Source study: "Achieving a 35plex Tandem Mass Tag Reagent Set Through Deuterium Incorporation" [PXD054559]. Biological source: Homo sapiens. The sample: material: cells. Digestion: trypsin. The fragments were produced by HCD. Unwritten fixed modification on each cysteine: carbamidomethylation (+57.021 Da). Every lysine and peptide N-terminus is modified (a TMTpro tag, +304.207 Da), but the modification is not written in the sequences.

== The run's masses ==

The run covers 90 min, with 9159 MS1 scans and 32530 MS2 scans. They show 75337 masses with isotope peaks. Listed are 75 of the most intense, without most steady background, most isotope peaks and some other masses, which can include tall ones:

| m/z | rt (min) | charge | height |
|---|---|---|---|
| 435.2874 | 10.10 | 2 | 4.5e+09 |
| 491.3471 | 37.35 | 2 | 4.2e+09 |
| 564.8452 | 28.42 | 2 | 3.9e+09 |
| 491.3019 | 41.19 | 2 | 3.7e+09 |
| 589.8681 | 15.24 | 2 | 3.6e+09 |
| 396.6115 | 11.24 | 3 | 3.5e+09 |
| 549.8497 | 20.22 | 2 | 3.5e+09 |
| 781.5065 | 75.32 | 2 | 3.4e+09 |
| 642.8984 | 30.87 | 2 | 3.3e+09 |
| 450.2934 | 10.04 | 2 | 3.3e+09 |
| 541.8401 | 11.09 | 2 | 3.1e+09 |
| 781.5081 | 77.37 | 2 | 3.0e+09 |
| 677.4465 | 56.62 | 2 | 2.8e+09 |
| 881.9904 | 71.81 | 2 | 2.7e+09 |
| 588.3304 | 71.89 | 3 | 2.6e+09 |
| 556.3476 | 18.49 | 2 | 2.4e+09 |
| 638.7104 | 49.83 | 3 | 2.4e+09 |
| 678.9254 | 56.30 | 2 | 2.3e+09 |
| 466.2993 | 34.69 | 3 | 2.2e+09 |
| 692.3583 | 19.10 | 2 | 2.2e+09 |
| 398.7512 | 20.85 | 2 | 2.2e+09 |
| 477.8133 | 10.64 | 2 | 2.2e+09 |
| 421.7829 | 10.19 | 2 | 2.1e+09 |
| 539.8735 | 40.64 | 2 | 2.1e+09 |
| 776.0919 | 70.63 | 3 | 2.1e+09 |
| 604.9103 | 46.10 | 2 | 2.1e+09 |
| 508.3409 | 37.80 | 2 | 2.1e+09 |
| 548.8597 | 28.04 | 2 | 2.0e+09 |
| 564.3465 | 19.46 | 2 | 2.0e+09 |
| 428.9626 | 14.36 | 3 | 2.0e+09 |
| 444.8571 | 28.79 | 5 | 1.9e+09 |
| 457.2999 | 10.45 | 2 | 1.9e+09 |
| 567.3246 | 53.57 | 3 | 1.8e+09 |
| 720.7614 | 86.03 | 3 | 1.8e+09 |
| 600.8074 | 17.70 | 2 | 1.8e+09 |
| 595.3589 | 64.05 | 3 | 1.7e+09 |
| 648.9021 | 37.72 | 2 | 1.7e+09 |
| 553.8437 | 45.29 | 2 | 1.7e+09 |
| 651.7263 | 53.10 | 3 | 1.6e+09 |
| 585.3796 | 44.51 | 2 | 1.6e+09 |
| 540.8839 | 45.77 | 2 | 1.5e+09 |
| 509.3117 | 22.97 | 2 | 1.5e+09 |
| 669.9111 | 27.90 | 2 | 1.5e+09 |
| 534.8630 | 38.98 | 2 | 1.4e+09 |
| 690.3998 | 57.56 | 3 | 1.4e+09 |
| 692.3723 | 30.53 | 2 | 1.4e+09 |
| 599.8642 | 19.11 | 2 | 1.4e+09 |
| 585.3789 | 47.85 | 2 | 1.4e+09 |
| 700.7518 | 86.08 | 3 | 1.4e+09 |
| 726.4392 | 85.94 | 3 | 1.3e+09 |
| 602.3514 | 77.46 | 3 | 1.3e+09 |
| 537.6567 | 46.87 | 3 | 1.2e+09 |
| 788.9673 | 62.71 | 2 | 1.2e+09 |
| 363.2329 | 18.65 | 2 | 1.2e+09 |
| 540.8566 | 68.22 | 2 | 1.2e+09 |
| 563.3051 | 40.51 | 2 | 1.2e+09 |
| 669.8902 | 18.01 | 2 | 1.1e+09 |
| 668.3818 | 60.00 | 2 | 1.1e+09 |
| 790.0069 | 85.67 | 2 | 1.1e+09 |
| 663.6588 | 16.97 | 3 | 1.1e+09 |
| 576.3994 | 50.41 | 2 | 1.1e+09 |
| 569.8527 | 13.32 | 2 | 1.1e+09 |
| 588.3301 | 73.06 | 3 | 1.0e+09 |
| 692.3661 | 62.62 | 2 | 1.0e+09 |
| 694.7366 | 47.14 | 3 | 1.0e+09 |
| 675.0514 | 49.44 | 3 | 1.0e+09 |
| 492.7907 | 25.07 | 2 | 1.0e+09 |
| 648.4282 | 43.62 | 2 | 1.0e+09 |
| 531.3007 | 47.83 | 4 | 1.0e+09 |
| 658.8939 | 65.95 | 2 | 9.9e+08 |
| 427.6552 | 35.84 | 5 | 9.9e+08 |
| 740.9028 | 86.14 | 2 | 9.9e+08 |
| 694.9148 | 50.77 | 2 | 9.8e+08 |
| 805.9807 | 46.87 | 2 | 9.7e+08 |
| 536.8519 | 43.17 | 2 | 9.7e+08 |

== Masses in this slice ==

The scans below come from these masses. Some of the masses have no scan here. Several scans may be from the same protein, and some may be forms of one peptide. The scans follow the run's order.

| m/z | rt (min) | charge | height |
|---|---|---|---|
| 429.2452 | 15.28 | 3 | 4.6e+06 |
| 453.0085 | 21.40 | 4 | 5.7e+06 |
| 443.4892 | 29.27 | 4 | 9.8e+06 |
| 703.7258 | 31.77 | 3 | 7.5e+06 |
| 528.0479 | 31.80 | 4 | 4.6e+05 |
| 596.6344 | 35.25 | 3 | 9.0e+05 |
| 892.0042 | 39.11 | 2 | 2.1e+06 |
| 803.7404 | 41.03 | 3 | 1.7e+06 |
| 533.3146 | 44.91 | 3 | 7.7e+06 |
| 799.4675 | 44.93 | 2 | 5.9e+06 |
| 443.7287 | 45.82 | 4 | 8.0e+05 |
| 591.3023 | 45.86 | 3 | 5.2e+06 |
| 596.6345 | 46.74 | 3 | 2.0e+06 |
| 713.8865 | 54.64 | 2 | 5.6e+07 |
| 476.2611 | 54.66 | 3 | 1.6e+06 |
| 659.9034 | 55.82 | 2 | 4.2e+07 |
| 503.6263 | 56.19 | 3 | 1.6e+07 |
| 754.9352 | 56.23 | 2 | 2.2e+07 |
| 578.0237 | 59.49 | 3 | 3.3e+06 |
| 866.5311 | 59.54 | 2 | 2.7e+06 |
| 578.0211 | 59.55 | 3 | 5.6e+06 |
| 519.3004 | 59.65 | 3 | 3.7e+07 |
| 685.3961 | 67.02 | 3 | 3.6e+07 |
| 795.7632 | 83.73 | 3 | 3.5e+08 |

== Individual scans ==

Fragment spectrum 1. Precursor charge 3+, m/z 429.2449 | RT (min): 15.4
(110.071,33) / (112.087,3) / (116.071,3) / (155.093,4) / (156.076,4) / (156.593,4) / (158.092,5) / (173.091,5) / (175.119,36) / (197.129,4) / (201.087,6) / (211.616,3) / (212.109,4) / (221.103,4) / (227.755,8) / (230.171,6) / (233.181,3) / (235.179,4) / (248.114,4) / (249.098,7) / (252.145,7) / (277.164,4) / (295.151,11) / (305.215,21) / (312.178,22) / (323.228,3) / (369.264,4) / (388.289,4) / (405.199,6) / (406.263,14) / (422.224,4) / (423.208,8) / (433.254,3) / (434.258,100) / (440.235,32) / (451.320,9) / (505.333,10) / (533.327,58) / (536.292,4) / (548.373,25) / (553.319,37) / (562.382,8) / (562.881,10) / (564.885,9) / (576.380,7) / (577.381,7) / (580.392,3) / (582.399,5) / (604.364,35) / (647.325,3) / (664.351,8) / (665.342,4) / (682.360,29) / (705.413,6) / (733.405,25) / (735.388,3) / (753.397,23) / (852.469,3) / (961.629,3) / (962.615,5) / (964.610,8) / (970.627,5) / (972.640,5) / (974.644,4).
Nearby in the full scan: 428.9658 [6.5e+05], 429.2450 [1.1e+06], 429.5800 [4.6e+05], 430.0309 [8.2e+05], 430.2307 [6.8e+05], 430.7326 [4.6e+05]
Candidates:
1. EVAELQHR (0.99)
Fragment assignments: 175.119 [y1] | 312.178 [y2] | 156.593 [y2++] | 440.235 [y3] | 553.319 [y4] | 277.164 [y4++] | 682.360 [y5] | 753.397 [y6] | 852.469 [y7] | 434.258 [b1] | 533.327 [b2] | 604.364 [b3] | 733.405 [b4] | 158.092 [y1-NH3] | 295.151 [y2-NH3] | 422.224 [y3-H2O] | 423.208 [y3-NH3] | 212.109 [y3-NH3++] | 536.292 [y4-NH3] | 664.351 [y5-H2O] | 665.342 [y5-NH3] | 735.388 [y6-H2O] | 406.263 [a1] | 505.333 [a2] | 705.413 [a4] | 173.091 [internal AE-CO] | 201.087 [internal AE] | 110.071 [imm(H)] | 112.087 [imm(R-NH3)] | 305.215 [cleaved tag]

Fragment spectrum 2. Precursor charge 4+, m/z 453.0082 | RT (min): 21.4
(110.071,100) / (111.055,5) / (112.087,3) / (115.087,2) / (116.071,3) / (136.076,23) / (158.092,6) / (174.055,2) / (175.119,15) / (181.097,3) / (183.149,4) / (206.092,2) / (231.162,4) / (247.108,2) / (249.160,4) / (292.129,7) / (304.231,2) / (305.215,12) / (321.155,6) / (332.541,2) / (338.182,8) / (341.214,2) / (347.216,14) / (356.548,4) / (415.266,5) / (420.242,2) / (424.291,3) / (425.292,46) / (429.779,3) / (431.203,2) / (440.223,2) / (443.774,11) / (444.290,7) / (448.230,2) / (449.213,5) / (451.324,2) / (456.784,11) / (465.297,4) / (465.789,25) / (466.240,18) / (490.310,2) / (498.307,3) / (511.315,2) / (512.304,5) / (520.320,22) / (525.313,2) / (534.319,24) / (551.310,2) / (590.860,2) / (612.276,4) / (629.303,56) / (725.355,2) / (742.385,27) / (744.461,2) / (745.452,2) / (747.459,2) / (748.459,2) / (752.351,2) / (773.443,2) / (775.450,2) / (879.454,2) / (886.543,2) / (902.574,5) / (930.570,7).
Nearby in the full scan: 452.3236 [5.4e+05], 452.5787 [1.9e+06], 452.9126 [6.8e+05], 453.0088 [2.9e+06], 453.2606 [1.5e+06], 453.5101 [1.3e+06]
Candidates:
1. RPITGTHLYQYR (0.99)
Fragment assignments: 175.119 [y1] | 338.182 [y2] | 466.240 [y3] | 629.303 [y4] | 742.385 [y5] | 879.454 [y6] | 440.223 [y6++] | 231.162 [b1++] | 415.266 [b5++] | 930.570 [b6] | 465.789 [b6++] | 534.319 [b7++] | 356.548 [b7+++] | 590.860 [b8++] | 158.092 [y1-NH3] | 321.155 [y2-NH3] | 448.230 [y3-H2O] | 449.213 [y3-NH3] | 612.276 [y4-NH3] | 725.355 [y5-NH3] | 456.784 [b6-H2O++] | 525.313 [b7-H2O++] | 902.574 [a6] | 292.129 [internal YQ] | 110.071 [imm(H)] | 112.087 [imm(R-NH3)] | 136.076 [imm(Y)] | 305.215 [cleaved tag]

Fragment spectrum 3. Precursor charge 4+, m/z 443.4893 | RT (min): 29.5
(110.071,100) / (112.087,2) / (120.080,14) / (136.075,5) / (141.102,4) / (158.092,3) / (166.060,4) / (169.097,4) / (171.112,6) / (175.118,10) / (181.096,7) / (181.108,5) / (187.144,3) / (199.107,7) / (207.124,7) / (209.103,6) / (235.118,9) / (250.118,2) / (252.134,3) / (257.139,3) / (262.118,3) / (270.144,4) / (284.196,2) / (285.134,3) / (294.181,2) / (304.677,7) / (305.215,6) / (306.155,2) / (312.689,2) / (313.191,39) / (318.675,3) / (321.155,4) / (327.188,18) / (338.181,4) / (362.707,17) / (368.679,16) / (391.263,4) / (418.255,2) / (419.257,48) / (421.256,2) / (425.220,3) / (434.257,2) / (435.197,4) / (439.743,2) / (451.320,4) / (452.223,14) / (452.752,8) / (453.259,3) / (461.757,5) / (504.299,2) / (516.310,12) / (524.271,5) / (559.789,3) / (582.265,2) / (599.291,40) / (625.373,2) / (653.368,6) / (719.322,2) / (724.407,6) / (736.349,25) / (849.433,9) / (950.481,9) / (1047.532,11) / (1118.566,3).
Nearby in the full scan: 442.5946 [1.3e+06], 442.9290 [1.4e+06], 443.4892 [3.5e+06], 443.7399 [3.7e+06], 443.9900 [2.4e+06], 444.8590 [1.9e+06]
Candidates:
1. NPHAPTIHFNYR (0.99)
Fragment assignments: 175.118 [y1] | 338.181 [y2] | 452.223 [y3] | 599.291 [y4] | 736.349 [y5] | 368.679 [y5++] | 849.433 [y6] | 425.220 [y6++] | 950.481 [y7] | 1047.532 [y8] | 524.271 [y8++] | 1118.566 [y9] | 559.789 [y9++] | 419.257 [b1] | 516.310 [b2] | 653.368 [b3] | 327.188 [b3++] | 724.407 [b4] | 362.707 [b4++] | 461.757 [b6++] | 158.092 [y1-NH3] | 321.155 [y2-NH3] | 435.197 [y3-NH3] | 582.265 [y4-NH3] | 719.322 [y5-NH3] | 318.675 [b3-NH3++] | 452.752 [b6-H2O++] | 391.263 [a1] | 625.373 [a3] | 141.102 [internal AP-CO] | 169.097 [internal AP] | 171.112 [internal PT-CO] | 181.096 [internal PT-H2O] | 181.108 [internal HA-CO] | 199.107 [internal PT] | 207.124 [internal PH-CO] | 209.103 [internal HA] | 235.118 [internal PH] | 252.134 [internal APT-H2O] | 257.139 [internal HF-CO] | 262.118 [internal FN] | 270.144 [internal APT] | 285.134 [internal HF] | 306.155 [internal PHA] | 110.071 [imm(H)] | 112.087 [imm(R-NH3)] | 120.080 [imm(F)] | 136.075 [imm(Y)] | 305.215 [cleaved tag]

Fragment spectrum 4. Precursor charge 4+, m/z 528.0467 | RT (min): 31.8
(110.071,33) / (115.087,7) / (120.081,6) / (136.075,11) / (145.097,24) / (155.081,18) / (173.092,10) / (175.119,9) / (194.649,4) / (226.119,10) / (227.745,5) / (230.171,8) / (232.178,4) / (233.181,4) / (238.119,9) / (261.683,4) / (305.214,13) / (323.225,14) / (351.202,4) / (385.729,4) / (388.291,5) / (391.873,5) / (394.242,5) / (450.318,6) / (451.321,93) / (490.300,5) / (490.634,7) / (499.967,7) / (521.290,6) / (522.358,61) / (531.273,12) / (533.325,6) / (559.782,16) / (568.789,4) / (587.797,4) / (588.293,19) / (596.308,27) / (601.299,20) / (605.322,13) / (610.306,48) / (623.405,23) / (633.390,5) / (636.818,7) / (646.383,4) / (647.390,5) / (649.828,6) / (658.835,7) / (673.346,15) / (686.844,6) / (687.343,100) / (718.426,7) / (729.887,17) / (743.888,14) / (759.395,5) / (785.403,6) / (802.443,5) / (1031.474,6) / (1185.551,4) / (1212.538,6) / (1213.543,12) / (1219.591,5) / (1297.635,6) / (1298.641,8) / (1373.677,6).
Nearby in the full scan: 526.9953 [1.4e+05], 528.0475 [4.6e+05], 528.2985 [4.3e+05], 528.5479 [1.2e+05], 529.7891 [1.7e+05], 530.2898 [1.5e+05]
Candidates:
1. MGRPEGEGTPGLTAK (0.99)
Fragment assignments: 451.321 [y1] | 522.358 [y2] | 261.683 [y2++] | 623.405 [y3] | 531.273 [b7++] | 559.782 [b8++] | 1219.591 [b9] | 610.306 [b9++] | 658.835 [b10++] | 1373.677 [b11] | 687.343 [b11++] | 743.888 [b12++] | 601.299 [b9-H2O++] | 1298.641 [b10-H2O] | 649.828 [b10-H2O++] | 785.403 [b13-H2O++] | 145.097 [internal TA-CO] | 155.081 [internal PG] | 173.092 [internal TA] | 305.214 [cleaved tag]

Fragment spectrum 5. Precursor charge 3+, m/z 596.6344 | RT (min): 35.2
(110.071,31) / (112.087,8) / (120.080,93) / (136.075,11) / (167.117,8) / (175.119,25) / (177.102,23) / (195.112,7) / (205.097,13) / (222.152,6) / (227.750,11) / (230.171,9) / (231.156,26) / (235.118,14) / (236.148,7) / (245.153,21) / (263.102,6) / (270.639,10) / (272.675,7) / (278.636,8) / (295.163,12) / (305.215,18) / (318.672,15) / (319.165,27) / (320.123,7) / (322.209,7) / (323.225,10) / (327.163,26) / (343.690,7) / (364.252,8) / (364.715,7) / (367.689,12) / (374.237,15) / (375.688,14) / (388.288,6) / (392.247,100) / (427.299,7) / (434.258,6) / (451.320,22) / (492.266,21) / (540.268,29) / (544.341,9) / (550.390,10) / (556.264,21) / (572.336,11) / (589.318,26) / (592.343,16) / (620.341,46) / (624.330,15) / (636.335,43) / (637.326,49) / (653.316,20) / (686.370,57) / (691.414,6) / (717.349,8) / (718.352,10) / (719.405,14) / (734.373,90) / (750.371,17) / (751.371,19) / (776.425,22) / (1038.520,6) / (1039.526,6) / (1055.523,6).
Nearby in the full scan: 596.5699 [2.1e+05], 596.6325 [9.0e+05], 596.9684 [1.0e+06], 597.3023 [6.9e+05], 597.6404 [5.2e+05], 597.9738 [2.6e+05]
Candidates:
1. SPMVGFDPPPHM(+15.99)R (0.98)
Fragment assignments: 175.119 [y1] | 556.264 [y4] | 278.636 [y4++] | 653.316 [y5] | 327.163 [y5++] | 750.371 [y6] | 375.688 [y6++] | 392.247 [b1] | 620.341 [b3] | 719.405 [b4] | 776.425 [b5] | 1038.520 [b7] | 492.266 [y4-CH4SO] | 589.318 [y5-CH4SO] | 295.163 [y5-CH4SO++] | 686.370 [y6-CH4SO] | 343.690 [y6-CH4SO++] | 364.252 [a1] | 592.343 [a3] | 691.414 [a4] | 320.123 [internal GFD] | 110.071 [imm(H)] | 112.087 [imm(R-NH3)] | 120.080 [imm(F)] | 305.215 [cleaved tag] | 1039.526 [b7 isotope]

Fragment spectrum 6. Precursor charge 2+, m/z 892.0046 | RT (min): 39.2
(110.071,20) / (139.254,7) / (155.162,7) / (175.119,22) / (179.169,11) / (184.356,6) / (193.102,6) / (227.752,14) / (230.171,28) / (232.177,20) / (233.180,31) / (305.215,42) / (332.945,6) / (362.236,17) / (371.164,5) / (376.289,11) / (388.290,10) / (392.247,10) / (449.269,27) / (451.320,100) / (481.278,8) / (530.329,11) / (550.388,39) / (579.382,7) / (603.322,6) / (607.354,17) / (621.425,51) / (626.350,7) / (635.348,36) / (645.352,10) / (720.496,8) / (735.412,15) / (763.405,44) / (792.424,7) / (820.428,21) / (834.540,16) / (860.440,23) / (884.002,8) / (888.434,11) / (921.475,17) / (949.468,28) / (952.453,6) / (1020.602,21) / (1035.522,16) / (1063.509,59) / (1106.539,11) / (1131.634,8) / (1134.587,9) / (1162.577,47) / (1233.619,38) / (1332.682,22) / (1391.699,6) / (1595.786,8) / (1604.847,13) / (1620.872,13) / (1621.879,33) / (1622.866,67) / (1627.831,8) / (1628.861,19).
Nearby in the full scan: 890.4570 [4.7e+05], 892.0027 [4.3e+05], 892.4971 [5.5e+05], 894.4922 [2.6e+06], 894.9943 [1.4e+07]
Candidates:
1. GSWQGENVAVK (0.99)
Fragment assignments: 451.320 [y1] | 550.388 [y2] | 621.425 [y3] | 720.496 [y4] | 834.540 [y5] | 1020.602 [y7] | 362.236 [b1] | 449.269 [b2] | 635.348 [b3] | 763.405 [b4] | 820.428 [b5] | 949.468 [b6] | 1063.509 [b7] | 1162.577 [b8] | 1233.619 [b9] | 1332.682 [b10] | 1131.634 [y8-NH3] | 607.354 [a3] | 735.412 [a4] | 921.475 [a6] | 1035.522 [a7] | 1134.587 [a8] | 305.215 [cleaved tag]

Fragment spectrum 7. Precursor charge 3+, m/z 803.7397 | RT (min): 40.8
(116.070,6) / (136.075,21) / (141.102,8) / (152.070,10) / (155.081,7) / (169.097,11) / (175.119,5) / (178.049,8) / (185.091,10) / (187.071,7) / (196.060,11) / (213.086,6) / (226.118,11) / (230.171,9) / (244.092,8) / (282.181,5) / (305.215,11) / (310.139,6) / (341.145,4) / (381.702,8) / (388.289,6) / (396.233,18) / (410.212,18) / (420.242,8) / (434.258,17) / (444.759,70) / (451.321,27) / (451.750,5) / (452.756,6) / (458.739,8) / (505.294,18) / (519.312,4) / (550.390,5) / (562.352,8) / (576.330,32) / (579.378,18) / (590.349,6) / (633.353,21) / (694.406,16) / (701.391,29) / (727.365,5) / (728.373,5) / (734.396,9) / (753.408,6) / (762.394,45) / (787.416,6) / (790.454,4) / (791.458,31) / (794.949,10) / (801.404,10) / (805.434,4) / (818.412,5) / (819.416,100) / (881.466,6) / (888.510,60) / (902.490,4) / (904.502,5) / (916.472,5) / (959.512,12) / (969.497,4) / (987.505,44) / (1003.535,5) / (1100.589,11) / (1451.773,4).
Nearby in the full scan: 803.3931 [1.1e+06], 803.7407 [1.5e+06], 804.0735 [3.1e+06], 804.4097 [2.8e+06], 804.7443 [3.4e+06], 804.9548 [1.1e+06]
Candidates:
1. AEQEGGMQFWVSSESK at M+1 (0.70)
Fragment assignments: 451.321 [y1] | 505.294 [b2] | 633.353 [b3] | 762.394 [b4] | 819.416 [b5] | 801.404 [b5-H2O] | 734.396 [a4] | 244.092 [internal EGG] | 305.215 [cleaved tag]

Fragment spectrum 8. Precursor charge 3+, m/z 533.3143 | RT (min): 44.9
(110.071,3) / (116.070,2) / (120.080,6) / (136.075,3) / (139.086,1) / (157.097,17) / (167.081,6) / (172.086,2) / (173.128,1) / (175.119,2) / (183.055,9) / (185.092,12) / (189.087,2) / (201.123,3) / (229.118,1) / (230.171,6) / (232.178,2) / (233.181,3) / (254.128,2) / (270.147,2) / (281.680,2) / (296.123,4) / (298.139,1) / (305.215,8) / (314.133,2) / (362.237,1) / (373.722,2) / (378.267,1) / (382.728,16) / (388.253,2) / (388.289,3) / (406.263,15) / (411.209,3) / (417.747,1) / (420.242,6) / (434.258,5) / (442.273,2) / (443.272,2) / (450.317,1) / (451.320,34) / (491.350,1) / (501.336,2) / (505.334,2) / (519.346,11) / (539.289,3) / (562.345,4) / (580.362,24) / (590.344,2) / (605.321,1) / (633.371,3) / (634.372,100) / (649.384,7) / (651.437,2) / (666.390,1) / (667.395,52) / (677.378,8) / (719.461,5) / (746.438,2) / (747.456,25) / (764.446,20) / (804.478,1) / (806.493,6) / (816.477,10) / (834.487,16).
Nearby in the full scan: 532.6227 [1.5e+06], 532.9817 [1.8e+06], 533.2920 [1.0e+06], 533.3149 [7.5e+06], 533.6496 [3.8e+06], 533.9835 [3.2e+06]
Candidates:
1. TLDLSPSEK (0.99)
Fragment assignments: 451.320 [y1] | 580.362 [y2] | 667.395 [y3] | 764.446 [y4] | 382.728 [y4++] | 406.263 [b1] | 519.346 [b2] | 634.372 [b3] | 747.456 [b4] | 834.487 [b5] | 281.680 [y2-H2O++] | 649.384 [y3-H2O] | 746.438 [y4-H2O] | 373.722 [y4-H2O++] | 501.336 [b2-H2O] | 816.477 [b5-H2O] | 378.267 [a1] | 491.350 [a2] | 719.461 [a4] | 806.493 [a5] | 157.097 [internal SP-CO] | 167.081 [internal SP-H2O] | 173.128 [internal LS-CO] | 185.092 [internal SP] | 201.123 [internal LS] | 229.118 [internal LD] | 296.123 [internal PSE-H2O] | 314.133 [internal PSE] | 305.215 [cleaved tag]

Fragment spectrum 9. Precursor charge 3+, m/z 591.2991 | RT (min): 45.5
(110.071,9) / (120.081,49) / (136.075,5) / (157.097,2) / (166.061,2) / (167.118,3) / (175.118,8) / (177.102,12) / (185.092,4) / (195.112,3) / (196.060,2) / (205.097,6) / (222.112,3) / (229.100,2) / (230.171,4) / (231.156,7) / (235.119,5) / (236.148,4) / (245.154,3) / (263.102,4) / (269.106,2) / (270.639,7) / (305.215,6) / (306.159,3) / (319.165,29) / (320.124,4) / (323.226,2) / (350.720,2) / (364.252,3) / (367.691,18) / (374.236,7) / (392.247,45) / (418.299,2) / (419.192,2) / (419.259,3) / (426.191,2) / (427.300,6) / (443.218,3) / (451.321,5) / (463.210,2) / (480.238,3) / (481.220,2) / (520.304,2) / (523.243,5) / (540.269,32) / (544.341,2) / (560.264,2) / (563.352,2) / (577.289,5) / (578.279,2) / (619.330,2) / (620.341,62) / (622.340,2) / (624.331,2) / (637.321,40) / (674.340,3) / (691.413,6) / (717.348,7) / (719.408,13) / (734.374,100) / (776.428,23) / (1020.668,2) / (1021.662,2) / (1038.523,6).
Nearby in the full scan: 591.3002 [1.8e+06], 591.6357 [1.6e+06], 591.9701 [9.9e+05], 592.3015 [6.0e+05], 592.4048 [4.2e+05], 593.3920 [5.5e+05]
Relative to scan 5, the neutral mass is about 16.01 Da lighter. The peaks in common include scan 5's b1, b3, b4, b5, b7 and y1. Moved by the same mass, divided by the ion's charge: scan 5's y4 to 540.269, y4++ to 270.639, y5 to 637.321, y5++ to 319.165, y6 to 734.374.
Candidates:
1. SPMVGFDPPPHMR (0.90)
Fragment assignments: 175.118 [y1] | 306.159 [y2] | 443.218 [y3] | 222.112 [y3++] | 540.269 [y4] | 270.639 [y4++] | 637.321 [y5] | 319.165 [y5++] | 734.374 [y6] | 367.691 [y6++] | 392.247 [b1] | 620.341 [b3] | 719.408 [b4] | 776.428 [b5] | 1038.523 [b7] | 426.191 [y3-NH3] | 523.243 [y4-NH3] | 717.348 [y6-NH3] | 364.252 [a1] | 691.413 [a4] | 157.097 [internal VG] | 167.118 [internal PP-CO] | 177.102 [internal GF-CO] | 195.112 [internal PP] | 205.097 [internal GF] | 229.100 [internal PM] | 235.119 [internal PH] | 263.102 [internal FD] | 269.106 [internal HM] | 320.124 [internal GFD] | 419.192 [internal VGFD] | 463.210 [internal PPHM] | 560.264 [internal PPPHM] | 110.071 [imm(H)] | 120.081 [imm(F)] | 305.215 [cleaved tag]

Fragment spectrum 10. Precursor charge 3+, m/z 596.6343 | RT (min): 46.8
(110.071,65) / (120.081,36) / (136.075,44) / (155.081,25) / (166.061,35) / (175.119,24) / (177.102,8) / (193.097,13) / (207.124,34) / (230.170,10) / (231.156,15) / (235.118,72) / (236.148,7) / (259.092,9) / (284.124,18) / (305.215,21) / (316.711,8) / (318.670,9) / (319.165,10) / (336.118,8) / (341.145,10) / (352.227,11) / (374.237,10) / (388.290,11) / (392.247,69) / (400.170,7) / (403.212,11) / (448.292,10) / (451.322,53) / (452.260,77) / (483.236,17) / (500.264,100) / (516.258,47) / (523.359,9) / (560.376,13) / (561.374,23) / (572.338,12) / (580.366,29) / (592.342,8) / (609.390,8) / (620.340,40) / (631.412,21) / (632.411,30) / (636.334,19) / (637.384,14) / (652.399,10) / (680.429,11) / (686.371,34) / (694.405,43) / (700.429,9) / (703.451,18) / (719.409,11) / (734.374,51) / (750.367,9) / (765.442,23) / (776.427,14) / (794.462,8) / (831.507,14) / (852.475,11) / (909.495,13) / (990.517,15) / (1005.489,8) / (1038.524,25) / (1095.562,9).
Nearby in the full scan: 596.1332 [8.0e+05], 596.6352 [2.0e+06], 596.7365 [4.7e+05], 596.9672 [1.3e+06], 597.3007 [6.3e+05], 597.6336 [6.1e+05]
Candidates:
1. SPM(+15.99)VGFDPHPPMR (0.75)
2. SPMVGFDPHPPM(+15.99)R (0.20)
Fragment assignments (best match): 175.119 [y1] | 403.212 [y3] | 500.264 [y4] | 319.165 [y5++] | 734.374 [y6] | 392.247 [b1] | 636.334 [b3] | 483.236 [y4-NH3] | 572.338 [b3-CH4SO] | 990.517 [b7-CH4SO] | 110.071 [imm(H)] | 120.081 [imm(F)] | 305.215 [cleaved tag]

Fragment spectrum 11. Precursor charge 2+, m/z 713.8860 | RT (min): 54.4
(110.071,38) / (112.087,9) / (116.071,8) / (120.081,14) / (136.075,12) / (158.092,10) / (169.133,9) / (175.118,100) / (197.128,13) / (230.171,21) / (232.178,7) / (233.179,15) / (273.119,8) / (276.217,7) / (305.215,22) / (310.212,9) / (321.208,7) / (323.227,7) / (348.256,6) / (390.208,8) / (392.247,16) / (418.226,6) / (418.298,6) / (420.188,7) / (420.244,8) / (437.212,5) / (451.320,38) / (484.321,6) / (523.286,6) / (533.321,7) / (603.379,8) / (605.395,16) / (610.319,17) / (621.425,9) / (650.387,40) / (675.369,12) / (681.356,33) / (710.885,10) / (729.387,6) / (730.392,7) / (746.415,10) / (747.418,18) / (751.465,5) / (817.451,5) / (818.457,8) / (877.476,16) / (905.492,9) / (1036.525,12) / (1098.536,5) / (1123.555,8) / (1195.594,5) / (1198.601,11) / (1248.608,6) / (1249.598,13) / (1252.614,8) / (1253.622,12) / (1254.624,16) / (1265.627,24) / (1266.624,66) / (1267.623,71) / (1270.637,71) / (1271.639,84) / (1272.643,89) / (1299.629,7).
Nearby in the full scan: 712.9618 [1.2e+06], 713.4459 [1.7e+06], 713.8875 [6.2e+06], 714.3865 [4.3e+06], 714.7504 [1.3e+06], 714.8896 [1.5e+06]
Candidates:
1. SMSAPVIFDR (0.99)
Fragment assignments: 175.118 [y1] | 437.212 [y3] | 746.415 [y6] | 817.451 [y7] | 392.247 [b1] | 523.286 [b2] | 610.319 [b3] | 681.356 [b4] | 877.476 [b6] | 158.092 [y1-NH3] | 273.119 [y2-NH3] | 420.188 [y3-NH3] | 729.387 [y6-NH3] | 310.212 [internal PVI] | 112.087 [imm(R-NH3)] | 120.081 [imm(F)] | 305.215 [cleaved tag]

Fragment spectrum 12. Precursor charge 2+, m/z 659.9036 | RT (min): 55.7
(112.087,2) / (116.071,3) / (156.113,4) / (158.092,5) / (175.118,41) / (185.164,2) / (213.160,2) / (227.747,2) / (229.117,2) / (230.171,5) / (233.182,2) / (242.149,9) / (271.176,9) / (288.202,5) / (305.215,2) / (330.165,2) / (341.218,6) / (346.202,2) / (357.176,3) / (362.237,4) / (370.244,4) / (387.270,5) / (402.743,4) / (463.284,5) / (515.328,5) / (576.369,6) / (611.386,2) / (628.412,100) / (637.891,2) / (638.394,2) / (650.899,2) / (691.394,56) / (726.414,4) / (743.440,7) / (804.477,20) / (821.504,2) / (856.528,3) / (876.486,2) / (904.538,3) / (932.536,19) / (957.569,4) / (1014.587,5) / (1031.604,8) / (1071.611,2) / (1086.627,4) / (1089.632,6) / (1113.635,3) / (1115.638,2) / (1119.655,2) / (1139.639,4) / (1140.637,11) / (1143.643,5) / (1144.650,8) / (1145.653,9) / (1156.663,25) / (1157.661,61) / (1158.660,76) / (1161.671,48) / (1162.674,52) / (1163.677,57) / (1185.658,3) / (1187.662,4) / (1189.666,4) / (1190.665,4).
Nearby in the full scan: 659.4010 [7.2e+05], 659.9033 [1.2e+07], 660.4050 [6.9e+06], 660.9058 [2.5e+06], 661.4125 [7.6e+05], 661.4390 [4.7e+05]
Candidates:
1. GTLDLQVIR (0.99)
Fragment assignments: 175.118 [y1] | 288.202 [y2] | 387.270 [y3] | 515.328 [y4] | 628.412 [y5] | 743.440 [y6] | 856.528 [y7] | 957.569 [y8] | 362.237 [b1] | 463.284 [b2] | 576.369 [b3] | 691.394 [b4] | 804.477 [b5] | 932.536 [b6] | 1031.604 [b7] | 158.092 [y1-NH3] | 271.176 [y2-NH3] | 370.244 [y3-NH3] | 611.386 [y5-NH3] | 726.414 [y6-NH3] | 1014.587 [b7-NH3] | 904.538 [a6] | 650.899 [prec-H2O++] | 185.164 [internal VI-CO] | 213.160 [internal VI] | 229.117 [internal LD] | 242.149 [internal LQ] | 330.165 [internal TLD] | 341.218 [internal LQV] | 357.176 [internal DLQ] | 112.087 [imm(R-NH3)] | 305.215 [cleaved tag]

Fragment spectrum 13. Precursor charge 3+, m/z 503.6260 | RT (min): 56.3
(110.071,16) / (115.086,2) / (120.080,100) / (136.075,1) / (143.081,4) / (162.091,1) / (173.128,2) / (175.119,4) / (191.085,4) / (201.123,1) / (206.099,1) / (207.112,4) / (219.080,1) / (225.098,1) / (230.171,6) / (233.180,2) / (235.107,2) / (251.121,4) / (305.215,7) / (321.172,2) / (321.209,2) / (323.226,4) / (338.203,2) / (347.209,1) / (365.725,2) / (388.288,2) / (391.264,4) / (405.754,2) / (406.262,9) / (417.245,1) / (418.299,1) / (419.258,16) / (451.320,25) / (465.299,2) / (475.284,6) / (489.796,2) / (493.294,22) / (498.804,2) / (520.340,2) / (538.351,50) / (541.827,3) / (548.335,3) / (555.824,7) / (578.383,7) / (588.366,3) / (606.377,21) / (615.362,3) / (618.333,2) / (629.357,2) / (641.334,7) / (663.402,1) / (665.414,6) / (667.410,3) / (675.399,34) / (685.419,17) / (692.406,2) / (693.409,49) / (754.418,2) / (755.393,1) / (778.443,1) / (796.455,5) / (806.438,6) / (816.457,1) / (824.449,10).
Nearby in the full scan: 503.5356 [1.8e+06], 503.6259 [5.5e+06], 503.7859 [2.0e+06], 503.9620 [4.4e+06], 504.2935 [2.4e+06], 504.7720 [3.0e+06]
Candidates:
1. TSLSMFSK (0.99)
Fragment assignments: 451.320 [y1] | 538.351 [y2] | 685.419 [y3] | 816.457 [y4] | 406.262 [b1] | 493.294 [b2] | 606.377 [b3] | 693.409 [b4] | 824.449 [b5] | 520.340 [y2-H2O] | 667.410 [y3-H2O] | 475.284 [b2-H2O] | 588.366 [b3-H2O] | 675.399 [b4-H2O] | 806.438 [b5-H2O] | 465.299 [a2] | 578.383 [a3] | 665.414 [a4] | 796.455 [a5] | 173.128 [internal SL-CO] | 191.085 [internal SM-CO] | 201.123 [internal SL] | 207.112 [internal FS-CO] | 219.080 [internal SM] | 235.107 [internal FS] | 120.080 [imm(F)] | 305.215 [cleaved tag]

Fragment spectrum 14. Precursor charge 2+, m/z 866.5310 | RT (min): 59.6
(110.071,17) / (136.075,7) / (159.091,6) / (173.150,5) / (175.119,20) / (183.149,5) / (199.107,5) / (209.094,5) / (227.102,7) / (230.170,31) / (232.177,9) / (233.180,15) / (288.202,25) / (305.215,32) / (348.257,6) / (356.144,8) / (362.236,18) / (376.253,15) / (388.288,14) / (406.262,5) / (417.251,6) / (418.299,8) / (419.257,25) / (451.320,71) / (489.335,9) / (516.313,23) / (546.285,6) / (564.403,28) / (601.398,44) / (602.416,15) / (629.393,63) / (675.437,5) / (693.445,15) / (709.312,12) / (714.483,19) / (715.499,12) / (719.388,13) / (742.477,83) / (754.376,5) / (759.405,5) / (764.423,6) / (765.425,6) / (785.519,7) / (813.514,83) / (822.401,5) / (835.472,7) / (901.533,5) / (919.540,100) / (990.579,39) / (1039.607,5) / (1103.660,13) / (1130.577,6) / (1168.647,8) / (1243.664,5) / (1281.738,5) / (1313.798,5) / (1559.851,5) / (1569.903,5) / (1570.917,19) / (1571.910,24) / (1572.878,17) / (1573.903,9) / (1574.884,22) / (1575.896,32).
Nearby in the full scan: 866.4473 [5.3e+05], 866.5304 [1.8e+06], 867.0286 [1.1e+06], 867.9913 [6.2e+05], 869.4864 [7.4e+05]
Candidates:
1. GGPILAPEEIK (0.99)
Fragment assignments: 451.320 [y1] | 564.403 [y2] | 693.445 [y3] | 919.540 [y5] | 990.579 [y6] | 1103.660 [y7] | 1313.798 [y9] | 362.236 [b1] | 419.257 [b2] | 516.313 [b3] | 629.393 [b4] | 742.477 [b5] | 813.514 [b6] | 1039.607 [b8] | 1168.647 [b9] | 1281.738 [b10] | 675.437 [y3-H2O] | 901.533 [y5-H2O] | 601.398 [a4] | 714.483 [a5] | 785.519 [a6] | 199.107 [internal PE-CO] | 227.102 [internal PE] | 356.144 [internal PEE] | 305.215 [cleaved tag]
Another precursor seems to contribute: ALLIQGSNDVEIR (2+), giving 175.119 [y1] | 288.202 [y2] | 489.335 [b2] | 602.416 [b3] | 715.499 [b4] | 1130.577 [y10] | 1243.664 [y11]

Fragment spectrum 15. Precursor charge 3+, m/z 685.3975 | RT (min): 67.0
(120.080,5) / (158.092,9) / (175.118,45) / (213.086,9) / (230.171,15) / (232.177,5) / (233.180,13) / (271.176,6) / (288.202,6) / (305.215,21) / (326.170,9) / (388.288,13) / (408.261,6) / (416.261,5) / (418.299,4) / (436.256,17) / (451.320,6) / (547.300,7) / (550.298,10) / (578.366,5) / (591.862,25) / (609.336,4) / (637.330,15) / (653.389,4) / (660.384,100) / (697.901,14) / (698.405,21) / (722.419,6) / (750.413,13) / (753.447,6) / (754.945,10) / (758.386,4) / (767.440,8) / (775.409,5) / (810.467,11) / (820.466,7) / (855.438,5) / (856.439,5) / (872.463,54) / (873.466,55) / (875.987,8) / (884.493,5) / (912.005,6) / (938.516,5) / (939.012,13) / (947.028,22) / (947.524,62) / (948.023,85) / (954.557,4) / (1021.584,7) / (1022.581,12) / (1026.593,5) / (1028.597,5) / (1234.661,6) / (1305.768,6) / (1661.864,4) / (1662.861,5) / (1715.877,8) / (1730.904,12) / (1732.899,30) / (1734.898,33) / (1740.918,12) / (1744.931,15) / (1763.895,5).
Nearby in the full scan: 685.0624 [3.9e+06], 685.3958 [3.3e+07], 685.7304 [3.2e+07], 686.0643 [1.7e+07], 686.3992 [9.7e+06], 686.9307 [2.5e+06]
Candidates:
1. MNSLKPDLMQLR (0.99)
Fragment assignments: 175.118 [y1] | 288.202 [y2] | 416.261 [y3] | 547.300 [y4] | 660.384 [y5] | 775.409 [y6] | 872.463 [y7] | 436.256 [b1] | 550.298 [b2] | 637.330 [b3] | 750.413 [b4] | 591.862 [b5++] | 697.901 [b7++] | 158.092 [y1-NH3] | 271.176 [y2-NH3] | 758.386 [y6-NH3] | 855.438 [y7-NH3] | 408.261 [a1] | 609.336 [a3] | 722.419 [a4] | 326.170 [internal PDL] | 305.215 [cleaved tag] | 698.405 [b7++ isotope] | 856.439 [y7-NH3 isotope] | 873.466 [y7 isotope]

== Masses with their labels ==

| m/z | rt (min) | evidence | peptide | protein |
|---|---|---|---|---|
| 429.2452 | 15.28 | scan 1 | EVAELQHR | HOOK2 |
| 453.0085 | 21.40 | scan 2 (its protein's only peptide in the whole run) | RPITGTHLYQYR | STARD7 (rests on one peptide) |
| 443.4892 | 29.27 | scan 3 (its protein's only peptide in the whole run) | NPHAPTIHFNYR | CPOX (rests on one peptide) |
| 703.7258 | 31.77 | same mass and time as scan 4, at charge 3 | MGRPEGEGTPGLTAK | HOOK2 |
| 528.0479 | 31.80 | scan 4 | MGRPEGEGTPGLTAK | HOOK2 |
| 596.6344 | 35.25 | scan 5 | SPMVGFDPPPHM(+15.99)R | TLE1 |
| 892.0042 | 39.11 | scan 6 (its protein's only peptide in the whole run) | GSWQGENVAVK | ACVR1 (rests on one peptide) |
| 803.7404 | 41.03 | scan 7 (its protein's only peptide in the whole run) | AEQEGGMQFWVSSESK at M+1 (uncertain) | CD109, if the peptide is right (rests on one peptide) |
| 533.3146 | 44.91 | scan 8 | TLDLSPSEK | SPINDOC |
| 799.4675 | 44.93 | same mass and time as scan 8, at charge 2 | TLDLSPSEK | SPINDOC |
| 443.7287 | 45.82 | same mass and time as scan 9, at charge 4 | SPMVGFDPPPHMR | TLE1 |
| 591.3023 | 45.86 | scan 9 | SPMVGFDPPPHMR | TLE1 |
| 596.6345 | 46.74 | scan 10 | SPM(+15.99)VGFDPHPPMR (site uncertain) | a variant or close relative of TLE1 |
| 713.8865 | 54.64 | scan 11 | SMSAPVIFDR | SNX2 |
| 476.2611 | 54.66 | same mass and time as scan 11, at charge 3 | SMSAPVIFDR | SNX2 |
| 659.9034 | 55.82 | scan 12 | GTLDLQVIR | SPINDOC |
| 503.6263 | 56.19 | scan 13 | TSLSMFSK | SNX2 |
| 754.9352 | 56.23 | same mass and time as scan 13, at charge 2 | TSLSMFSK | SNX2 |
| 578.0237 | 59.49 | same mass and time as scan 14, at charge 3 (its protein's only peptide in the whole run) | GGPILAPEEIK | ECT2 (rests on one peptide) |
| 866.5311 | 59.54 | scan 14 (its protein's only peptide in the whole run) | GGPILAPEEIK | ECT2 (rests on one peptide) |
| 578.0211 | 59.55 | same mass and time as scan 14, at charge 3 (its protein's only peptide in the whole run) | GGPILAPEEIK | ECT2 (rests on one peptide) |
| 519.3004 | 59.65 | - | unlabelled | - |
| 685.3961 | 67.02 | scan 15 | MNSLKPDLMQLR | PIK3R2 |
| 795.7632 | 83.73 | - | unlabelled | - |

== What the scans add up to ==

- Scans 1 and 4: 2 peptides of Protein Hook homolog 2 (HOOK2, Q96ED9). These scans cover residues 222-236 and 272-279 of its 719 residues.
- Scans 5, 9 and 10: 2 peptides of Transducin-like enhancer protein 1 (TLE1, Q04724) or of its close relatives.
- Scans 8 and 12: 2 peptides of Spindlin interactor and repressor of chromatin-binding protein (SPINDOC, Q9BUA3). These scans cover residues 117-125 and 319-327 of its 381 residues.
- Scans 11 and 13: 2 peptides of Sorting nexin-2 (SNX2, O60749). These scans cover residues 117-126 and 168-175 of its 519 residues.